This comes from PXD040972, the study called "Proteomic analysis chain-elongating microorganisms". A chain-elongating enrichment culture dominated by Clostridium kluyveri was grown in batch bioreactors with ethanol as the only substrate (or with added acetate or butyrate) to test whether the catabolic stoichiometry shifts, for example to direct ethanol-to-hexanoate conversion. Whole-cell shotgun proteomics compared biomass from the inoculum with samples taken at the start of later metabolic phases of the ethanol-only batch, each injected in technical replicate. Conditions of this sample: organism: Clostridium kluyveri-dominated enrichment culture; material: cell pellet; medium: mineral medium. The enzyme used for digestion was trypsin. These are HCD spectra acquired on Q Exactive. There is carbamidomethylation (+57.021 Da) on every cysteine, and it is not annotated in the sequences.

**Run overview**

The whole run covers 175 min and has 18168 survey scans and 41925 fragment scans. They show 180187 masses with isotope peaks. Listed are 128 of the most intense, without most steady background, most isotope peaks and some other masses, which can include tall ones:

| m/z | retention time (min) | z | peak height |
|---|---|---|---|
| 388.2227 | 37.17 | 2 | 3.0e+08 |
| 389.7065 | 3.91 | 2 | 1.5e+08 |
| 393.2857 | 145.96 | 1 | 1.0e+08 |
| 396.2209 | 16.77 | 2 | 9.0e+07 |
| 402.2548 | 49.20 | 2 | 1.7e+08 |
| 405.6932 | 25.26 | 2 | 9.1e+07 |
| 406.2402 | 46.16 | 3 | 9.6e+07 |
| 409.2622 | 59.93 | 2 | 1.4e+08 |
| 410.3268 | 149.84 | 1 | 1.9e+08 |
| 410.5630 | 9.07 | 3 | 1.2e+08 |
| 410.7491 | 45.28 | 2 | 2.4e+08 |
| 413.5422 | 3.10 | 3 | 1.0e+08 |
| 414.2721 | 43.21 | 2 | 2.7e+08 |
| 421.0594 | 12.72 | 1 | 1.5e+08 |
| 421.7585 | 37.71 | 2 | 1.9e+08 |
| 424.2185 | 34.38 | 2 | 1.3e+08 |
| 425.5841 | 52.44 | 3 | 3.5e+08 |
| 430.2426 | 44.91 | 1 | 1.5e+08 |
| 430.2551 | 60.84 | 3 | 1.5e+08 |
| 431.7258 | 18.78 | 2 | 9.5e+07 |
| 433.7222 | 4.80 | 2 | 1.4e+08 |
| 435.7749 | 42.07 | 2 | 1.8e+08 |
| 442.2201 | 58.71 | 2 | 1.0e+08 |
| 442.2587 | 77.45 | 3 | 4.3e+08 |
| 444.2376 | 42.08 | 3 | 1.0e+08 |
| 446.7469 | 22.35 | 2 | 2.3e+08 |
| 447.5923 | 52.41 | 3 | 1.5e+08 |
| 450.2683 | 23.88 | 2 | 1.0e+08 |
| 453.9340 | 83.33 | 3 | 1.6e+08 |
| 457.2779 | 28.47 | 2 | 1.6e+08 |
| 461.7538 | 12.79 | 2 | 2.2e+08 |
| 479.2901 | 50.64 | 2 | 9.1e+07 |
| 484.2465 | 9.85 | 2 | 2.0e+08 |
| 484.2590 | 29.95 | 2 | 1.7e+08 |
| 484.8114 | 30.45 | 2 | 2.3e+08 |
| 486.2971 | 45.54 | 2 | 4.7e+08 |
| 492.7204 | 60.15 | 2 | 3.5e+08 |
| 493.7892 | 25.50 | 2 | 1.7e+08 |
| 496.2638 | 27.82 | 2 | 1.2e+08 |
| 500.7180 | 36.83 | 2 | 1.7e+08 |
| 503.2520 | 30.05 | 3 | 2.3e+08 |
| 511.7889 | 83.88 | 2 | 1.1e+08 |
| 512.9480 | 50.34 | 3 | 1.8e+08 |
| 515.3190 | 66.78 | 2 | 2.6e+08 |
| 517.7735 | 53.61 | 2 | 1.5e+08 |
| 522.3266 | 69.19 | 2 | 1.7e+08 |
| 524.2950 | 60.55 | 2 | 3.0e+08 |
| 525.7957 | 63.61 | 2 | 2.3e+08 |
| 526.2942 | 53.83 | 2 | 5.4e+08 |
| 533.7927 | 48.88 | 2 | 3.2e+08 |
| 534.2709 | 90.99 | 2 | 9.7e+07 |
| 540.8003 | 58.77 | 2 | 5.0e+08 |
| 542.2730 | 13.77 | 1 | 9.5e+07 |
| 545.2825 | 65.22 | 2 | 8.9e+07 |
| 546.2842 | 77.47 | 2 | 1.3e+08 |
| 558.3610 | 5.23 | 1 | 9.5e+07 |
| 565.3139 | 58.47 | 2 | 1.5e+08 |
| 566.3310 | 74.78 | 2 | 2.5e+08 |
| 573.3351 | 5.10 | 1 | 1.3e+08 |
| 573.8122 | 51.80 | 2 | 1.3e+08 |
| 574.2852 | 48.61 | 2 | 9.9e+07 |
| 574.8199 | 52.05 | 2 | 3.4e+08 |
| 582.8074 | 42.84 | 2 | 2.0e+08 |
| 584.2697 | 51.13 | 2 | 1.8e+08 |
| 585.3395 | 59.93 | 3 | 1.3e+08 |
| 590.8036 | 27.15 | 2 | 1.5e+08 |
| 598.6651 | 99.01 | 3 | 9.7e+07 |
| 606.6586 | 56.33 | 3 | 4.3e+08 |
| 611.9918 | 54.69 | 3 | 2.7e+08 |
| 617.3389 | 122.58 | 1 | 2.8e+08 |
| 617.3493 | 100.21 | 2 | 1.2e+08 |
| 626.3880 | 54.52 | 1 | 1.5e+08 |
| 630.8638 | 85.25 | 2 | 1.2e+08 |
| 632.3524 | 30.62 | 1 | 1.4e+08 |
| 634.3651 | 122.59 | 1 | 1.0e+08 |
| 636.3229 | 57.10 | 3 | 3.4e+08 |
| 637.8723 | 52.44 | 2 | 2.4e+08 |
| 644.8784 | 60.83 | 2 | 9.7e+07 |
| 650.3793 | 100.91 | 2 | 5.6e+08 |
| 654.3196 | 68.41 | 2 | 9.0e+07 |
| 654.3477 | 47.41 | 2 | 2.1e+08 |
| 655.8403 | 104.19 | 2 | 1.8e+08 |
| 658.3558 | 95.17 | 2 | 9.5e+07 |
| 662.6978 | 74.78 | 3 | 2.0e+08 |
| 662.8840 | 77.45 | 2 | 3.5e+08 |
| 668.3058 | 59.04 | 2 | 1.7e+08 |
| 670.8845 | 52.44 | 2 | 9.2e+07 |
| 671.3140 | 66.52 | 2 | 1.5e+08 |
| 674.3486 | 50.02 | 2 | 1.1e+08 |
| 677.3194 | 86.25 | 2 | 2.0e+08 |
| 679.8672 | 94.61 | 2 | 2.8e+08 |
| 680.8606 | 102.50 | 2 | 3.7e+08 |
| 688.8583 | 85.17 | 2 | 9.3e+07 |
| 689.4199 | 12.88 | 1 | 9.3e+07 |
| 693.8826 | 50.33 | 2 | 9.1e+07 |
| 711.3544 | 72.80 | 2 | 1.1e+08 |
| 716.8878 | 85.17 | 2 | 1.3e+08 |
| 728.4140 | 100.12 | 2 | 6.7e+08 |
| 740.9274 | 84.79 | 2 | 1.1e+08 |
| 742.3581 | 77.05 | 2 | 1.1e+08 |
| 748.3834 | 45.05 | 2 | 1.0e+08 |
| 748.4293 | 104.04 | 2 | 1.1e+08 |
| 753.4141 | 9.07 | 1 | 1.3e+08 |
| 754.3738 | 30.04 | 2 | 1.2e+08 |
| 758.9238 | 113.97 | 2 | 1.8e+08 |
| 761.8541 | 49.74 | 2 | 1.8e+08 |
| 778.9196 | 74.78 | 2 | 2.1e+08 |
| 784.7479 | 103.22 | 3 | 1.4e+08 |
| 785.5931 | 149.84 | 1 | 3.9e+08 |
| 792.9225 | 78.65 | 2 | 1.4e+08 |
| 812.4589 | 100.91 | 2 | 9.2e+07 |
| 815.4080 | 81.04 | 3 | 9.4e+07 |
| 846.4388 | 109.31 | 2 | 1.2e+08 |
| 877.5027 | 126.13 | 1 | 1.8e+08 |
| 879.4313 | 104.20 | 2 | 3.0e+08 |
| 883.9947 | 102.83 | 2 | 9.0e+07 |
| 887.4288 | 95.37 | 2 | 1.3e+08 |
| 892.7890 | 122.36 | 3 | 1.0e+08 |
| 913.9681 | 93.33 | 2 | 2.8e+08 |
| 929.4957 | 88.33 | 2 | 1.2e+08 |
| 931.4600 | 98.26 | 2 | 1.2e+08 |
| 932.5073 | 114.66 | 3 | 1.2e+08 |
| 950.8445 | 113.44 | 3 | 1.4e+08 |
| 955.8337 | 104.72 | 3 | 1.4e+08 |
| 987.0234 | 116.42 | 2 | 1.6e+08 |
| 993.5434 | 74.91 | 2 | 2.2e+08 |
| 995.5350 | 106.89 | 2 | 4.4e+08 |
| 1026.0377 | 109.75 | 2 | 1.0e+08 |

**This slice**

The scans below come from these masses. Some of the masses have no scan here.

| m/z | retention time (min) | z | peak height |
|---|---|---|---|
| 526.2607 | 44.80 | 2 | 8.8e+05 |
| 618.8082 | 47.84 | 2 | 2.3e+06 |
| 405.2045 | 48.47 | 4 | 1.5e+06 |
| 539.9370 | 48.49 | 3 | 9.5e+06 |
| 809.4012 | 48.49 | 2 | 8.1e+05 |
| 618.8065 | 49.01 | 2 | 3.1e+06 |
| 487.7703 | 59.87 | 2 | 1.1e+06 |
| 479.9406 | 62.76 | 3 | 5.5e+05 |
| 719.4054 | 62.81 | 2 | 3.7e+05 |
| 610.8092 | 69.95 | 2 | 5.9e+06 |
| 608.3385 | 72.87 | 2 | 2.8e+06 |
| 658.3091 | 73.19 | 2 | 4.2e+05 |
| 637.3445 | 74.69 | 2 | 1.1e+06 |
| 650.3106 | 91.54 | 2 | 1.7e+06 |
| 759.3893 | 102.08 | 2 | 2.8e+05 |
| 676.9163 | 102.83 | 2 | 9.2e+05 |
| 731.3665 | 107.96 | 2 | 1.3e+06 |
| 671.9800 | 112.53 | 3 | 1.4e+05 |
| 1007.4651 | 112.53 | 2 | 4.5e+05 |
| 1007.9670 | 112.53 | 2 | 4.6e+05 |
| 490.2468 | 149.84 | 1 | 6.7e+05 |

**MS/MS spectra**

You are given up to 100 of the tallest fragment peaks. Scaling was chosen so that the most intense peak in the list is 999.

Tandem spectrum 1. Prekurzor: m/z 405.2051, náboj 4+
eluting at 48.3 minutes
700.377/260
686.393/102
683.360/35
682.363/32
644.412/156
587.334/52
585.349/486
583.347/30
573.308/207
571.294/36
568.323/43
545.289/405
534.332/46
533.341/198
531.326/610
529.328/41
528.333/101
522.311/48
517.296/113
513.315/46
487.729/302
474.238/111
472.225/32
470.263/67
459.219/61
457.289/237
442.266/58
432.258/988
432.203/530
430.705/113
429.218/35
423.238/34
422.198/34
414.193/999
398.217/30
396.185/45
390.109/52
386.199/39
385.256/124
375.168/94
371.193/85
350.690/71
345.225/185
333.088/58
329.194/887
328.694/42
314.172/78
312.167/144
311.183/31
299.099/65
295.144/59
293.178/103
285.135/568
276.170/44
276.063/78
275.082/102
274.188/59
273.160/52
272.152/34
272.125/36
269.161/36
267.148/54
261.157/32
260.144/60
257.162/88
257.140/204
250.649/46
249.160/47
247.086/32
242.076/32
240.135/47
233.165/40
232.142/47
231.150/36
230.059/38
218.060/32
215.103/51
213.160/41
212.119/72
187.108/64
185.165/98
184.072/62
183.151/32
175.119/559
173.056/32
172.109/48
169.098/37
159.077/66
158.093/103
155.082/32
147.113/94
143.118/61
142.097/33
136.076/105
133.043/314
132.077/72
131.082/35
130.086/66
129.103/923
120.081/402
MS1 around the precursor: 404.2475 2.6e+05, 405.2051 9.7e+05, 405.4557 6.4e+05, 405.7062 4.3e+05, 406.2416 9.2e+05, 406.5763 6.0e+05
Matches:
#1 HFFLVGGCDGAKPGR (99%)
Explained peaks:
imm(F): 120.081
imm(C(cam)): 133.043
int PG: 155.082
y(1)-NH3: 158.093
int DG: 173.056
y(1): 175.119
int LV-CO: 185.165
int LV: 213.160
int GC: 218.060
y(2): 232.142
a(2): 257.140
int GAK: 257.162
int FF-CO: 267.148
int GGC: 275.082
int CD: 276.063
b(2): 285.135
y(6) 2+: 293.178
int FF: 295.144
y(3)-H2O: 311.183
y(3)-NH3: 312.167
y(3): 329.194
int GCD: 333.088
y(7) 2+: 350.690
int GGCD: 390.109
b(3)-H2O: 414.193
y(8)-NH3 2+: 422.198
y(8) 2+: 430.705
b(3): 432.203
y(4): 457.289
y(9) 2+: 459.219
y(10) 2+: 487.729
a(4): 517.296
b(4): 545.289
y(6)-NH3: 568.323
y(6): 585.349
y(7)-H2O: 682.363
y(7): 700.377

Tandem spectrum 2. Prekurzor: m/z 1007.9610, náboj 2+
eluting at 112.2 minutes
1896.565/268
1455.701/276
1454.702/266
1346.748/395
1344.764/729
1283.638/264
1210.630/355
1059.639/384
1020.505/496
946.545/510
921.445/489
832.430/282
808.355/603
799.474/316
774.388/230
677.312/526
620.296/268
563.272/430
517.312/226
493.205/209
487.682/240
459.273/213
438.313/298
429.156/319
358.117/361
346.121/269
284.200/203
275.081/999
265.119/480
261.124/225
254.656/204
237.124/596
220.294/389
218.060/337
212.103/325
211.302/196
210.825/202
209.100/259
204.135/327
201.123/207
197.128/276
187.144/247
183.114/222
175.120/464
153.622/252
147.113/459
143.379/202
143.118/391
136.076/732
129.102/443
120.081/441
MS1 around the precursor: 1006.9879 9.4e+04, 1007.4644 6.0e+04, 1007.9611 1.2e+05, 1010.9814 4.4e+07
Matches:
#1 CGGATLGDYVVIMGGPMMGK picked at isotope +1 (90%)
Explained peaks:
y(1)-H2O: 129.102
imm(Y): 136.076
y(1): 147.113
y(2): 204.135
int GGP: 212.103
b(2): 218.060
b(3): 275.081
b(4): 346.121
b(5)-H2O: 429.156
y(5): 563.272
y(6): 620.296
y(7): 677.312
y(8): 808.355
y(9): 921.445
y(10): 1020.505
y(14): 1454.702
y(14) M+1: 1455.701

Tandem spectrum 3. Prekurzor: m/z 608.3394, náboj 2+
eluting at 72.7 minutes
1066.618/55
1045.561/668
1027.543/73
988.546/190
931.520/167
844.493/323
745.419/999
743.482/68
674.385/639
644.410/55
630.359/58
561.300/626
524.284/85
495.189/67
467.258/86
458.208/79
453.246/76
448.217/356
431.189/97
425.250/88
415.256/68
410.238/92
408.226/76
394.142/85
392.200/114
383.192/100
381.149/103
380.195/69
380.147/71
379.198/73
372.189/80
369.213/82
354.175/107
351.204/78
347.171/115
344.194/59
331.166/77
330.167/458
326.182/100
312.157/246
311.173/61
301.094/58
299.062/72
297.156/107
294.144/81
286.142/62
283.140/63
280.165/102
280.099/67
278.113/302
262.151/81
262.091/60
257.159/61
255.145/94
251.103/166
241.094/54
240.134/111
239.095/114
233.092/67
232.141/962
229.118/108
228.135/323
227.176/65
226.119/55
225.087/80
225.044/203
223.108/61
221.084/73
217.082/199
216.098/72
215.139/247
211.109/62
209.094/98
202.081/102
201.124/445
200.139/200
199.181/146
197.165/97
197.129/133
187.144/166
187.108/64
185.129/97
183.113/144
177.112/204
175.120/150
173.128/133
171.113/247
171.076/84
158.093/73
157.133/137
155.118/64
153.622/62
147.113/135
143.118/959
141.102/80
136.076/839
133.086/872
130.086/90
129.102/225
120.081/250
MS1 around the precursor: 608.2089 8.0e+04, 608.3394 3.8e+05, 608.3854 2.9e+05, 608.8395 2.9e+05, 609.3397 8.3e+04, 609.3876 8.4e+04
Matches:
#1 GLGGSVALITDGR (99%)
Explained peaks:
a(2): 143.118
int AL-CO: 157.133
y(1)-NH3: 158.093
b(2): 171.113
y(1): 175.120
int AL: 185.129
int SV: 187.108
int IT-CO: 187.144
int IT-H2O: 197.129
int LI-CO: 199.181
a(3): 200.139
int GGS: 202.081
int IT: 215.139
int TD: 217.082
int LI: 227.176
b(3): 228.135
y(2): 232.141
int ITD-H2O: 312.157
int ITD: 330.167
a(5): 344.194
y(3): 347.171
b(5)-H2O: 354.175
b(5): 372.189
y(4)-NH3: 431.189
y(4): 448.217
b(6)-H2O: 453.246
b(7)-H2O: 524.284
y(5): 561.300
y(6): 674.385
y(7): 745.419
y(8): 844.493
y(9): 931.520
y(10): 988.546
y(11)-H2O: 1027.543
y(11): 1045.561

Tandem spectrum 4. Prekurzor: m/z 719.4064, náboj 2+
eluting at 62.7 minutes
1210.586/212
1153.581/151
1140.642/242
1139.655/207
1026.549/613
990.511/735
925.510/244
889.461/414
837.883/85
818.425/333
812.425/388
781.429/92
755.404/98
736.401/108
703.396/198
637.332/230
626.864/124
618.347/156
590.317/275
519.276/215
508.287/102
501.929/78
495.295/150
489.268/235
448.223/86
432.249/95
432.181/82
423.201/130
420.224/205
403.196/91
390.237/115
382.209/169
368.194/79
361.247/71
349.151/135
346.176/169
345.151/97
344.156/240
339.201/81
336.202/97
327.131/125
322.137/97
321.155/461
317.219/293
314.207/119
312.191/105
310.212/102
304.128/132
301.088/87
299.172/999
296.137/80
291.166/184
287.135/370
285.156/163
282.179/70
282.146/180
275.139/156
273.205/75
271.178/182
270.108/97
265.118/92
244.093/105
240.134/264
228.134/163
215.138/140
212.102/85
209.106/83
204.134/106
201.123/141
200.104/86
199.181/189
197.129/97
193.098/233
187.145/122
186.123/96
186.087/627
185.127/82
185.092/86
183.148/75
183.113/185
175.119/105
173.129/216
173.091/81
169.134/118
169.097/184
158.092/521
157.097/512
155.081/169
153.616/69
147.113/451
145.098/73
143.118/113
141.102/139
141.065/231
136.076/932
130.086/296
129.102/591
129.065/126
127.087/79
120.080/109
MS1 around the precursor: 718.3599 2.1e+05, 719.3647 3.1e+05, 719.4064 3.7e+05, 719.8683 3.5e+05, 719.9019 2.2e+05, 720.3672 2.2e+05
Matches:
#1 NALITIGHVEVSGK (99%)
Explained peaks:
y(1)-H2O: 129.102
y(1)-NH3: 130.086
y(1): 147.113
a(2): 158.092
b(2): 186.087
y(2)-H2O: 186.123
y(2): 204.134
a(3): 271.178
b(3)-NH3: 282.146
y(3): 291.166
b(3): 299.172
y(4): 390.237
int GHVE: 423.201
b(5)-H2O: 495.295
y(5): 519.276
y(6): 618.347
y(12) 2+: 626.864
y(7): 755.404
y(8): 812.425
y(9): 925.510
y(10): 1026.549

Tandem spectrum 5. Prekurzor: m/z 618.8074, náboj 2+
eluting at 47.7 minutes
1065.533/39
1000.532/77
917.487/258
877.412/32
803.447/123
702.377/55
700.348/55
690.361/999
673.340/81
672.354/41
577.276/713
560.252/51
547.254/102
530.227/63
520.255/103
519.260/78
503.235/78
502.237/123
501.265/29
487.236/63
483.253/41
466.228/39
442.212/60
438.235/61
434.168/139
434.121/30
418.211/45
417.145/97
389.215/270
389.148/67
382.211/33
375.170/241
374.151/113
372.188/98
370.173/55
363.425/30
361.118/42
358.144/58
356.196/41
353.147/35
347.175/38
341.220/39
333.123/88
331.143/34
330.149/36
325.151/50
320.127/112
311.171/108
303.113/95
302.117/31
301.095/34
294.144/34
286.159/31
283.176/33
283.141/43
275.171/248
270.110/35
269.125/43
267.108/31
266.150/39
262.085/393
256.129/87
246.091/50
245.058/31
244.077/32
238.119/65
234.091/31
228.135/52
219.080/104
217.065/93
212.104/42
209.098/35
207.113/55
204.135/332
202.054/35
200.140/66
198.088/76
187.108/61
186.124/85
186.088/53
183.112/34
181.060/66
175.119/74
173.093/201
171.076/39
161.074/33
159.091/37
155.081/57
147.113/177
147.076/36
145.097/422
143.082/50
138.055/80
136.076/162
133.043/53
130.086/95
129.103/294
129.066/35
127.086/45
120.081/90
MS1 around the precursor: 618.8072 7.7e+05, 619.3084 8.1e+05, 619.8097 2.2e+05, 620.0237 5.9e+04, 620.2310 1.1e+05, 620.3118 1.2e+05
Matches:
#1 TAM(ox)NILGMNAGK (99%)
Explained peaks:
int AG: 129.066
y(1)-H2O: 129.103
y(1)-NH3: 130.086
a(2): 145.097
y(1): 147.113
b(2)-H2O: 155.081
b(2): 173.093
int NA: 186.088
y(2)-H2O: 186.124
y(2)-NH3: 187.108
int NI-CO: 200.140
y(2): 204.135
int AM(ox): 219.080
int NI: 228.135
int M(ox)N-CO: 234.091
int MN: 246.091
b(3)-CH4SO: 256.129
int M(ox)N: 262.085
y(3): 275.171
b(3)-H2O: 302.117
int GMN: 303.113
b(3): 320.127
int AM(ox)N: 333.123
int NIL: 341.220
b(4)-CH4SO: 370.173
y(4)-NH3: 372.188
int GMNA: 374.151
int M(ox)NI: 375.170
y(4): 389.215
b(4)-NH3: 417.145
b(4): 434.168
b(5)-CH4SO: 483.253
a(5): 519.260
y(5): 520.255
b(5)-NH3: 530.227
b(5): 547.254
y(6)-NH3: 560.252
y(6): 577.276
y(7)-NH3: 673.340
y(7): 690.361
y(8): 803.447
y(9): 917.487
y(10)-CH4SO: 1000.532

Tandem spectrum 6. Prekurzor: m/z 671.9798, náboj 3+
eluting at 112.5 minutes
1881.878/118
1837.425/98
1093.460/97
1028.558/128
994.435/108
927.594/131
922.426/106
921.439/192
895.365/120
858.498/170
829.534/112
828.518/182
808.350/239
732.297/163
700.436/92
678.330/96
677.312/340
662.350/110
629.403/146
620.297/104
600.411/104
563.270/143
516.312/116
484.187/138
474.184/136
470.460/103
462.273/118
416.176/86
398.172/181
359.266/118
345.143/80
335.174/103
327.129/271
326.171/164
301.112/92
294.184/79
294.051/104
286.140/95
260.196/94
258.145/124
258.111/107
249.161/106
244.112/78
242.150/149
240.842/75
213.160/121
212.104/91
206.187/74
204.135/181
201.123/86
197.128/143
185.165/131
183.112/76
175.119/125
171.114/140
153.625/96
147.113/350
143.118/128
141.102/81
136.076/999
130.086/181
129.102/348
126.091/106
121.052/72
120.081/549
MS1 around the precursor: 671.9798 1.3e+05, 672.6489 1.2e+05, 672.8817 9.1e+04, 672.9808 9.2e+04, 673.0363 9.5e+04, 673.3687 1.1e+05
Matches:
#1 CGGATLGDYVVIMGGPMMGK (99%)
Explained peaks:
y(1)-H2O: 129.102
y(1)-NH3: 130.086
imm(Y): 136.076
y(1): 147.113
y(2): 204.135
int GGP: 212.104
int LGD: 286.140
y(3): 335.174
y(5): 563.270
y(6): 620.297
y(7): 677.312
b(8): 732.297
y(8): 808.350
b(9): 895.365
y(9): 921.439
b(10): 994.435

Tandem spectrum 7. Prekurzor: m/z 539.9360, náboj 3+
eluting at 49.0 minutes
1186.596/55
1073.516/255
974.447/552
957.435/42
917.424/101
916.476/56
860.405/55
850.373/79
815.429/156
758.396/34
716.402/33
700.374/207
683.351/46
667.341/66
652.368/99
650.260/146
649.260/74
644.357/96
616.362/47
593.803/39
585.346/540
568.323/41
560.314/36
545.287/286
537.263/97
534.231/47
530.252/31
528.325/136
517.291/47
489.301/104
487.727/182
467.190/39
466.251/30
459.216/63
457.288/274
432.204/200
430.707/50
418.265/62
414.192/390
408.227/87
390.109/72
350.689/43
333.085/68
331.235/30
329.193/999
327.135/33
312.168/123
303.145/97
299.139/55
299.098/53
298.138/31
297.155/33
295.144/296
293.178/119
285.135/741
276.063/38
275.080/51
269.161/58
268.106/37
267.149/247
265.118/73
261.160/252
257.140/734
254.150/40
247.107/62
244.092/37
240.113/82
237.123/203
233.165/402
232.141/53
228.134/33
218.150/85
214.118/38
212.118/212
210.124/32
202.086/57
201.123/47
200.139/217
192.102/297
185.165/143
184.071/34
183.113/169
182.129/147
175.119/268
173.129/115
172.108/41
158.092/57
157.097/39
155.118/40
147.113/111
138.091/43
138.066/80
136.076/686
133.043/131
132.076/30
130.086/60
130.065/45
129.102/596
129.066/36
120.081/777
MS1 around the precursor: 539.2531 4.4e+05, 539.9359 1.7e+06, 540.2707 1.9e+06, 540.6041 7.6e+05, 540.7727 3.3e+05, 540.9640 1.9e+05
The same neutral mass as scan 1, at another charge. Recurring here: scan 1's y(4), y(6), y(6) 2+, y(7), y(7) 2+, y(8) 2+, y(9) 2+ and y(10) 2+.
Matches:
#1 HFFLVGGCDGAKPGR (99%)
Explained peaks:
imm(F): 120.081
int GA: 129.066
int VG-CO: 129.102
imm(C(cam)): 133.043
int VG: 157.097
y(1)-NH3: 158.092
y(1): 175.119
int AK: 200.139
int VGG: 214.118
y(2): 232.141
int FL-CO: 233.165
int DGA: 244.092
a(2): 257.140
int FL: 261.160
int FF-CO: 267.149
int GGC: 275.080
int CD: 276.063
b(2): 285.135
y(6) 2+: 293.178
int FF: 295.144
y(3)-NH3: 312.168
y(3): 329.193
int GCD: 333.085
y(7) 2+: 350.689
int GGCD: 390.109
int FFL: 408.227
b(3)-H2O: 414.192
y(8) 2+: 430.707
b(3): 432.204
y(4): 457.288
y(9) 2+: 459.216
y(10) 2+: 487.727
a(4): 517.291
y(5): 528.325
y(11) 2+: 537.263
b(4): 545.287
y(6)-NH3: 568.323
y(6): 585.346
y(12) 2+: 593.803
a(5): 616.362
b(5): 644.357
y(13) 2+: 667.341
y(7)-NH3: 683.351
y(7): 700.374
b(7): 758.396
y(8): 860.405
y(9): 917.424
y(10): 974.447
y(11): 1073.516
y(12): 1186.596

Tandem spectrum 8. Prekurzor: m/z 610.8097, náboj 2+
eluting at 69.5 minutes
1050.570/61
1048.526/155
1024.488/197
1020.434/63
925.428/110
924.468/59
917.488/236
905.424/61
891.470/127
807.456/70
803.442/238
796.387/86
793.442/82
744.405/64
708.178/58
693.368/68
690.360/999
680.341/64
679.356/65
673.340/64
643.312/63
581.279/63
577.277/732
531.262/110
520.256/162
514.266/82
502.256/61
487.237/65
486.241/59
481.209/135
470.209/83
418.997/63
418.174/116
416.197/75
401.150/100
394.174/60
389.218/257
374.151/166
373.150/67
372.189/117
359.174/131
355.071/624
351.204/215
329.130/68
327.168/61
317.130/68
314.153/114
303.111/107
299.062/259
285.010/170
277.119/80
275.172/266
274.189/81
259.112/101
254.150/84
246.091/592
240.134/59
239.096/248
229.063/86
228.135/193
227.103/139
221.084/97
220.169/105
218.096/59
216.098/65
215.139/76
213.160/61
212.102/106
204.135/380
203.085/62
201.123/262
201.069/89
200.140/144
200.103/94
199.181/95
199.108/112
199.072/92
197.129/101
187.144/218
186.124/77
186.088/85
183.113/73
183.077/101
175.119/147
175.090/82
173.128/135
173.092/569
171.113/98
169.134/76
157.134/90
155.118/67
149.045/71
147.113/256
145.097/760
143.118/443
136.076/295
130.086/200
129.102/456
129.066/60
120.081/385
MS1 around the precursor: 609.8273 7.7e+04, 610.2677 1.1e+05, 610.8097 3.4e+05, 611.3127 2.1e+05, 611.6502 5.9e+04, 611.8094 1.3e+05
Relative to scan 5, the neutral mass is about 16.00 Da lighter. Shared peaks include that scan's y(2), y(3), y(4), y(5), y(6), y(7), y(8) and y(9). Moved by the same mass: that scan's b(4) to 418.174, b(5) to 531.262.
Matches:
#1 TAMNILGMNAGK (99%)
Explained peaks:
y(1)-H2O: 129.102
y(1)-NH3: 130.086
a(2): 145.097
y(1): 147.113
b(2): 173.092
y(2)-H2O: 186.124
y(2): 204.135
y(3): 275.172
int GMN: 303.111
int AMN: 317.130
int MNI: 359.174
y(4)-NH3: 372.189
int GMNA: 374.151
y(4): 389.218
b(4)-NH3: 401.150
int LGMN: 416.197
b(4): 418.174
y(5): 520.256
b(5): 531.262
y(6): 577.277
y(7)-NH3: 673.340
y(7): 690.360
y(8): 803.442
y(9): 917.488
y(10): 1048.526

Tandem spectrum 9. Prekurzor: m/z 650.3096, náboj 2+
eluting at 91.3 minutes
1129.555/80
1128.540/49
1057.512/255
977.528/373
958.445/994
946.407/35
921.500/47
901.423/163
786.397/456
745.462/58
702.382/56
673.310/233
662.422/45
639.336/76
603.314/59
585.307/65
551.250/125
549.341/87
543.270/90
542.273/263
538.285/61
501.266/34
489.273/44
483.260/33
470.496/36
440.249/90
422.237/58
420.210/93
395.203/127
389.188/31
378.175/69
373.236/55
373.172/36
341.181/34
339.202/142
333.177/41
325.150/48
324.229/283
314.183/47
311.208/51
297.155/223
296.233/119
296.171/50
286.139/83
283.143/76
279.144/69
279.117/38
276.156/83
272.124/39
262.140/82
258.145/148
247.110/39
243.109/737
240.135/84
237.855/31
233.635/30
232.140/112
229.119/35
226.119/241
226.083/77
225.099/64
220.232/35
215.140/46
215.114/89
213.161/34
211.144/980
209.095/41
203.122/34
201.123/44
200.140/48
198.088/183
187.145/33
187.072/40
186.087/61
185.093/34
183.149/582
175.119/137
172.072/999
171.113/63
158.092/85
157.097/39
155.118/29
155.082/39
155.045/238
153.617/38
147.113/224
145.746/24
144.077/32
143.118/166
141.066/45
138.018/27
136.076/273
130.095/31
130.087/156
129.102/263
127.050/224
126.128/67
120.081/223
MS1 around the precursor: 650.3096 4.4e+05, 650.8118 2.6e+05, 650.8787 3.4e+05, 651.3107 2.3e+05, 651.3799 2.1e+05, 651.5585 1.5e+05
Matches:
#1 GNAVGDLMFYGR (99%)
Explained peaks:
imm(F): 120.081
int VG-CO: 129.102
imm(Y): 136.076
int AV-CO: 143.118
a(2): 144.077
b(2)-NH3: 155.045
int VG: 157.097
y(1)-NH3: 158.092
int AV: 171.113
b(2): 172.072
y(1): 175.119
int NA: 186.087
int DL-CO: 201.123
a(3): 215.114
b(3)-H2O: 225.099
b(3)-NH3: 226.083
int DL: 229.119
y(2): 232.140
b(3): 243.109
int VGD: 272.124
int MF: 279.117
int GDL: 286.139
b(4)-NH3: 325.150
y(3)-NH3: 378.175
y(3): 395.203
y(4): 542.273
y(5): 673.310
y(6): 786.397
y(7): 901.423
y(8): 958.445
y(9): 1057.512

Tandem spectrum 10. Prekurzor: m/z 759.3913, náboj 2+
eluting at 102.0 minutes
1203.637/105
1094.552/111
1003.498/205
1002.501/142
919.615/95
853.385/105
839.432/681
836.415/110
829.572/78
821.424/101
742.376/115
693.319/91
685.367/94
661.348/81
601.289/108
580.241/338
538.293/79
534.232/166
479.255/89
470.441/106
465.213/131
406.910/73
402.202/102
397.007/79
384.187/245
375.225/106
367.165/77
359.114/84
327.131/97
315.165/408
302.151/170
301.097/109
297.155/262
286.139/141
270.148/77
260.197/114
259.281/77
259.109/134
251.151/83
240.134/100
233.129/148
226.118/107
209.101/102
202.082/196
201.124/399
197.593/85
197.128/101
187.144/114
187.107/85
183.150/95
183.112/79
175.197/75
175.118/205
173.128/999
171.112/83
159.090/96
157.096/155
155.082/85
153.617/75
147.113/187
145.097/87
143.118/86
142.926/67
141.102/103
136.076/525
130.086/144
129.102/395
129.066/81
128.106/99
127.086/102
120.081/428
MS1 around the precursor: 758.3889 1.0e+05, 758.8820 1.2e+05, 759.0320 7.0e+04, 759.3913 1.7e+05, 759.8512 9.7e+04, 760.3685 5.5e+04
Matches:
#1 SINSLYPGFYDLK picked at isotope +1 (99%)
Explained peaks:
imm(F): 120.081
int PG-CO: 127.086
y(1)-H2O: 129.102
y(1)-NH3: 130.086
imm(Y): 136.076
y(1): 147.113
int PG: 155.082
a(2): 173.128
b(2)-H2O: 183.112
b(2): 201.124
int NS: 202.082
y(2): 260.197
b(3)-H2O: 297.155
int PGF: 302.151
b(3): 315.165
y(3): 375.225
b(4)-H2O: 384.187
b(4): 402.202
int YPGF: 465.213
y(4): 538.293
int PGFYD: 580.241
y(5): 685.367
y(6): 742.376
y(7)-H2O: 821.424
y(7): 839.432
y(8): 1002.501
y(8) M+1: 1003.498

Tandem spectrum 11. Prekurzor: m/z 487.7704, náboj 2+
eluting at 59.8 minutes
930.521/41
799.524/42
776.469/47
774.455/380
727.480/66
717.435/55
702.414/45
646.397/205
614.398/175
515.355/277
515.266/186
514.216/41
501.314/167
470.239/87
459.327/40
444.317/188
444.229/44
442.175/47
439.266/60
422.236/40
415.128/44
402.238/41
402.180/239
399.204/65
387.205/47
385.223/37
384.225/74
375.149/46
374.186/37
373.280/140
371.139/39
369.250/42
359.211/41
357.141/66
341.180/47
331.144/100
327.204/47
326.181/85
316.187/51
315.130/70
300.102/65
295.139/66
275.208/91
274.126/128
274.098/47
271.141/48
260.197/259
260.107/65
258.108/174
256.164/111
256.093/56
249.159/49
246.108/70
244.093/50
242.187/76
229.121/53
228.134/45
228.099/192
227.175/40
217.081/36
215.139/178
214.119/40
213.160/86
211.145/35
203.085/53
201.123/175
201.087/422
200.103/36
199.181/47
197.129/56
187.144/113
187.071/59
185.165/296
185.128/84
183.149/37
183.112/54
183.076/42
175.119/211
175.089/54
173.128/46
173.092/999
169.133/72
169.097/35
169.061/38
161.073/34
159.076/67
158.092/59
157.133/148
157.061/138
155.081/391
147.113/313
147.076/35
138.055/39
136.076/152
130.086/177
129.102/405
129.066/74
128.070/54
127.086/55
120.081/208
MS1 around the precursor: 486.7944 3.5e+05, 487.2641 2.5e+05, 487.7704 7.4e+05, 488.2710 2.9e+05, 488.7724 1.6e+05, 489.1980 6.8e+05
Matches:
#1 AEGAMAALLK (99%)
Explained peaks:
y(1)-H2O: 129.102
y(1)-NH3: 130.086
y(1): 147.113
a(2): 173.092
b(2)-H2O: 183.076
b(2): 201.087
y(2)-H2O: 242.187
int AAL: 256.164
b(3): 258.108
int GAM: 260.107
y(2): 260.197
int GAMA: 331.144
int AALL: 369.250
y(3): 373.280
int MAAL: 387.205
b(5)-H2O: 442.175
y(4): 444.317
y(5): 515.355
y(6): 646.397
y(7): 717.435
y(8): 774.455

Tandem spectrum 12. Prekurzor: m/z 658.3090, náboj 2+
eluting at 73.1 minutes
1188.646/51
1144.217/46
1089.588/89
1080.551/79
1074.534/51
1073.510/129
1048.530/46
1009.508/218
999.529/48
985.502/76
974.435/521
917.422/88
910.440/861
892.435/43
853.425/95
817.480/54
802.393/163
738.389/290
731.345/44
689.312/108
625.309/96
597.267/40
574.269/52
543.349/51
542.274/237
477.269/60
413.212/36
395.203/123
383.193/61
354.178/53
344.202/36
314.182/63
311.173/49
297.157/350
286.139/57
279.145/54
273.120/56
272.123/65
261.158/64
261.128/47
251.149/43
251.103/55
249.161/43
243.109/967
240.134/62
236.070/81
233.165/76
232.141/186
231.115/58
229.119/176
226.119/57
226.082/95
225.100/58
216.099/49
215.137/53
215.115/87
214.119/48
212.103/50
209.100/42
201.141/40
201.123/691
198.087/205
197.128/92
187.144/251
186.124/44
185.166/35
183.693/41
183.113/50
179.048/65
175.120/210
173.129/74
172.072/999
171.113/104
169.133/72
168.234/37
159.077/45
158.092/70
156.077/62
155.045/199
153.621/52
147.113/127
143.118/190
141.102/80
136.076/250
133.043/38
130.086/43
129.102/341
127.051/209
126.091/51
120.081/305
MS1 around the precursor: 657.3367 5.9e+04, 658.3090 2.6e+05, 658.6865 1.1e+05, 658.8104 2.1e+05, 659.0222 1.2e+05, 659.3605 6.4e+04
Against scan 9, the neutral mass is about 16.00 Da heavier. The peaks in common include scan 9's b(2), b(3), y(1), y(2), y(3) and y(4). Shifted by that mass: scan 9's y(5) to 689.312, y(6) to 802.393, y(7) to 917.422, y(8) to 974.435, y(9) to 1073.510.
Matches:
#1 GNAVGDLM(ox)FYGR (99%)
Explained peaks:
imm(F): 120.081
imm(Y): 136.076
b(2)-NH3: 155.045
y(1)-NH3: 158.092
b(2): 172.072
y(1): 175.120
a(3): 215.115
b(3)-H2O: 225.100
b(3)-NH3: 226.082
y(2): 232.141
b(3): 243.109
int VGD: 272.123
int GDL: 286.139
y(3): 395.203
y(4): 542.274
y(5)-CH4SO: 625.309
y(5): 689.312
y(6): 802.393
y(7)-CH4SO: 853.425
y(8)-CH4SO: 910.440
y(7): 917.422
y(8): 974.435
y(9)-CH4SO: 1009.508
y(9): 1073.510
y(10)-CH4SO: 1080.551

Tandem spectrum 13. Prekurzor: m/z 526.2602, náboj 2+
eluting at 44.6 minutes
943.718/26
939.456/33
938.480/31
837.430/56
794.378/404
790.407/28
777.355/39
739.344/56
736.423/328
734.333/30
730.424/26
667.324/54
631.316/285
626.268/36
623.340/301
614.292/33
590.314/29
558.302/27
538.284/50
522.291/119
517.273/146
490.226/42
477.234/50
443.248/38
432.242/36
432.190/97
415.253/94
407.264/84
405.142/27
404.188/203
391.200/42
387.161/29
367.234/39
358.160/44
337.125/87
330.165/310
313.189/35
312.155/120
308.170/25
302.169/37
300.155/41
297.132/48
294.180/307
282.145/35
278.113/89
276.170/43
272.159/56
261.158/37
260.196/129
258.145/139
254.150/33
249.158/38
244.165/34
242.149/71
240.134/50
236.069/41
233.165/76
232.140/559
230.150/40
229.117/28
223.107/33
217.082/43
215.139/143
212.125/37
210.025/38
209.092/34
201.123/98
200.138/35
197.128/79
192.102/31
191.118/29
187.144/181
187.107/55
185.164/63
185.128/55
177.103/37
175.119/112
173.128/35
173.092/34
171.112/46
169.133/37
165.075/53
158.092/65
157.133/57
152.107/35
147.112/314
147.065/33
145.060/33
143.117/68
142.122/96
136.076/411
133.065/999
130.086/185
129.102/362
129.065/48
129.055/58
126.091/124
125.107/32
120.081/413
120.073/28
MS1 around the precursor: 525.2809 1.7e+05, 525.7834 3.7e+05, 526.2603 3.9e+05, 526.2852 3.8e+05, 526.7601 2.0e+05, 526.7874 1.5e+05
Matches:
#1 SGIYNLGN(deam)GR (99%)
Explained peaks:
imm(Y): 136.076
b(2): 145.060
y(1)-NH3: 158.092
y(1): 175.119
a(3): 230.150
y(2): 232.140
b(3)-H2O: 240.134
b(3): 258.145
y(4)-NH3: 387.161
int IYN: 391.200
y(4): 404.188
y(5): 517.273
y(6)-NH3: 614.292
y(6): 631.316
y(7)-NH3: 777.355
y(7): 794.378

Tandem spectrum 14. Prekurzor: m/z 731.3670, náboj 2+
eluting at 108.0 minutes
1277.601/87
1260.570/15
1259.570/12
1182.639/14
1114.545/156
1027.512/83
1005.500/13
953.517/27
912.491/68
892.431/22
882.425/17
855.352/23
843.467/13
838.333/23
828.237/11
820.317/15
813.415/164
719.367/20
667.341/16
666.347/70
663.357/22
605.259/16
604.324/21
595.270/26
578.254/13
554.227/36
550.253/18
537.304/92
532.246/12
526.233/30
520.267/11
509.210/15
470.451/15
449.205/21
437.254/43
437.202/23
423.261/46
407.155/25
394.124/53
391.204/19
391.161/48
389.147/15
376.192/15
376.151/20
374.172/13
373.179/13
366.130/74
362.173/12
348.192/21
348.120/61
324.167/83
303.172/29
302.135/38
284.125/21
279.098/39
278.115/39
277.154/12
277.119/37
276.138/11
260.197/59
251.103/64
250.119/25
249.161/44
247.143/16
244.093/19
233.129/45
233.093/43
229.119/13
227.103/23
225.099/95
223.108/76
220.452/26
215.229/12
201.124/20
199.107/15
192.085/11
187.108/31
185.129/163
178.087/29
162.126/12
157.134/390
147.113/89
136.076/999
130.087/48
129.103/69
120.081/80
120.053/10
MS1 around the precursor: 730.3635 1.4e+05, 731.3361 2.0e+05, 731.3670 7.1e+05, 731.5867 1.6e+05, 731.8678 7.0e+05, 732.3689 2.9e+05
Matches:
#1 ALYSDVFENYLK (99%)
Explained peaks:
imm(F): 120.081
y(1)-H2O: 129.103
y(1)-NH3: 130.087
imm(Y): 136.076
y(1): 147.113
a(2): 157.134
b(2): 185.129
int YS-CO: 223.108
int YS-H2O: 233.093
int EN: 244.093
int VF: 247.143
int LY-CO: 249.161
int NY-CO: 250.119
int YS: 251.103
y(2): 260.197
int FE: 277.119
int LY: 277.154
int NY: 278.115
int SDV-H2O: 284.125
int SDV: 302.135
int YSD-H2O: 348.120
b(3): 348.192
int DVF: 362.173
int YSD: 366.130
int ENY-H2O: 389.147
int FEN: 391.161
int ENY: 407.155
y(3): 423.261
int SDVF: 449.205
b(5)-H2O: 532.246
y(4): 537.304
b(5): 550.253
int FENY: 554.227
y(5): 666.347
y(6): 813.415
y(7): 912.491
y(8): 1027.512
y(9): 1114.545
y(10)-NH3: 1260.570
y(10): 1277.601

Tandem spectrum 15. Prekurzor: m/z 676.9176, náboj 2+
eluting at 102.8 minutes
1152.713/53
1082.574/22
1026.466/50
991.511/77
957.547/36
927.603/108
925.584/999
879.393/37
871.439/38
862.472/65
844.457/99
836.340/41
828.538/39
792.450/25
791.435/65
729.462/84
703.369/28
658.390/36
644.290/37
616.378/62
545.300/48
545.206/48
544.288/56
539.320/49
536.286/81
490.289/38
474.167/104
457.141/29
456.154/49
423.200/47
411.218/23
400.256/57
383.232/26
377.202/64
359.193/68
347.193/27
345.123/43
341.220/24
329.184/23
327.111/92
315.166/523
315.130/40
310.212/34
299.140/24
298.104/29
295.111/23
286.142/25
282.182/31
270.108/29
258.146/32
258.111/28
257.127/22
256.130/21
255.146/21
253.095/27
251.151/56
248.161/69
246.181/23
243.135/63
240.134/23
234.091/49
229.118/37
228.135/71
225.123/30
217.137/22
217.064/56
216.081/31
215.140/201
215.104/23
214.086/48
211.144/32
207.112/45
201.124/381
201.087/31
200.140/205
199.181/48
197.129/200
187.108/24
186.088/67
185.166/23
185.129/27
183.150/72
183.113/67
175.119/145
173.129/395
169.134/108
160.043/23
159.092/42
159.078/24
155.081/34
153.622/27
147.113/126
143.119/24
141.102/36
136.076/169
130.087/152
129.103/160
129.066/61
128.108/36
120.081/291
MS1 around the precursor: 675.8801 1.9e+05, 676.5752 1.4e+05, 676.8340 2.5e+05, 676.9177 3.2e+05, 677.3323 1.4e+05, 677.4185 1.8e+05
Matches:
#1 SINIPVISAAVIR (99%)
Explained peaks:
a(2): 173.129
y(1): 175.119
b(2)-H2O: 183.113
b(2): 201.124
int IPV: 310.212
b(3): 315.166
int SAAV: 329.184
int INI: 341.220
int PVISAA: 539.320
y(6): 616.378
y(7): 729.462
y(8): 828.538
y(9): 925.584
y(11): 1152.713

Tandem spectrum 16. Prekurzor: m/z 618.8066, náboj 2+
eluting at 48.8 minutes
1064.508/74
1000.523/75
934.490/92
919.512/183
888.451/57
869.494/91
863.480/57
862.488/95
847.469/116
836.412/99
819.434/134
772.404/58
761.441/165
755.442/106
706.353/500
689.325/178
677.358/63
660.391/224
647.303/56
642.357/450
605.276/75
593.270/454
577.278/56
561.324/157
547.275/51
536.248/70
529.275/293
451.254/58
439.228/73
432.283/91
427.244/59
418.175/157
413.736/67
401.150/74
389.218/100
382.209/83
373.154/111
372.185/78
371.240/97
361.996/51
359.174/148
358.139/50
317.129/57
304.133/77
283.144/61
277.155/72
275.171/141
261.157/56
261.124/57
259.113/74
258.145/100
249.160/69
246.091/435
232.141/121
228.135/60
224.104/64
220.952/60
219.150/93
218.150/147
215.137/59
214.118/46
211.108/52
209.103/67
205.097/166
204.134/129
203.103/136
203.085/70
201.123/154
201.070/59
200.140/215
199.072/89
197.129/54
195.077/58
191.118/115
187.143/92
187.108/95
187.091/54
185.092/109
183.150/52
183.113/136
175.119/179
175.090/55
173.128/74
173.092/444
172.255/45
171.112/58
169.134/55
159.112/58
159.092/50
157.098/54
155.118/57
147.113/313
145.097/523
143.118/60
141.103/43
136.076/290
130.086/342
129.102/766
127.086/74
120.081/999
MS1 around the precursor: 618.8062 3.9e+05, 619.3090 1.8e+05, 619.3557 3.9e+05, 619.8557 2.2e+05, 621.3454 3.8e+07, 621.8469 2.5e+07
Same precursor as scan 5. A modification may sit on another residue here, which would move the fragments between the two sites. Shared peaks include scan 5's b(2), y(1), y(2), y(3) and y(4).
Matches:
#1 TAMNILGM(ox)NAGK (99%)
Explained peaks:
y(1)-H2O: 129.102
y(1)-NH3: 130.086
a(2): 145.097
y(1): 147.113
b(2): 173.092
y(2)-NH3: 187.108
y(2): 204.134
y(3)-NH3: 258.145
y(3): 275.171
b(3): 304.133
int AMN: 317.129
int MNI: 359.174
y(4)-NH3: 372.185
y(4): 389.218
b(4)-NH3: 401.150
b(4): 418.175
y(6)-CH4SO: 529.275
y(5): 536.248
y(6): 593.270
y(7)-CH4SO: 642.357
y(7)-NH3: 689.325
y(7): 706.353
y(8)-CH4SO: 755.442
y(8): 819.434
y(10)-CH4SO: 1000.523
y(10): 1064.508

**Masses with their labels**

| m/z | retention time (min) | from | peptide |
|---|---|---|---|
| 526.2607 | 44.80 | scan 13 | SGIYNLGN(deam)GR |
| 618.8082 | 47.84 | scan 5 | TAM(ox)NILGMNAGK |
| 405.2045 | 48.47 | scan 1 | HFFLVGGCDGAKPGR |
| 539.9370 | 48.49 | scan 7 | HFFLVGGCDGAKPGR |
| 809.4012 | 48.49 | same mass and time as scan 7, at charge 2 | HFFLVGGCDGAKPGR |
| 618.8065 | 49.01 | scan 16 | TAMNILGM(ox)NAGK |
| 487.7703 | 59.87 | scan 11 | AEGAMAALLK |
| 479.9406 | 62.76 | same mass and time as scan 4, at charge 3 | NALITIGHVEVSGK |
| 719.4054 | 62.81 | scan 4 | NALITIGHVEVSGK |
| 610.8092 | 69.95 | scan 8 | TAMNILGMNAGK |
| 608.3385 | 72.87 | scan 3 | GLGGSVALITDGR |
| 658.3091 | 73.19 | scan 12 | GNAVGDLM(ox)FYGR |
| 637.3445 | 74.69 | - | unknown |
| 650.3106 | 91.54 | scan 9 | GNAVGDLMFYGR |
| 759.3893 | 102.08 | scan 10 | SINSLYPGFYDLK picked at isotope +1 |
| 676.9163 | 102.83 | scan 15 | SINIPVISAAVIR |
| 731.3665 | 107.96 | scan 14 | ALYSDVFENYLK |
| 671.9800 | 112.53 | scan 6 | CGGATLGDYVVIMGGPMMGK |
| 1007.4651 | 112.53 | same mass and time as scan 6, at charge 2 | CGGATLGDYVVIMGGPMMGK |
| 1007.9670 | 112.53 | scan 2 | CGGATLGDYVVIMGGPMMGK picked at isotope +1 |
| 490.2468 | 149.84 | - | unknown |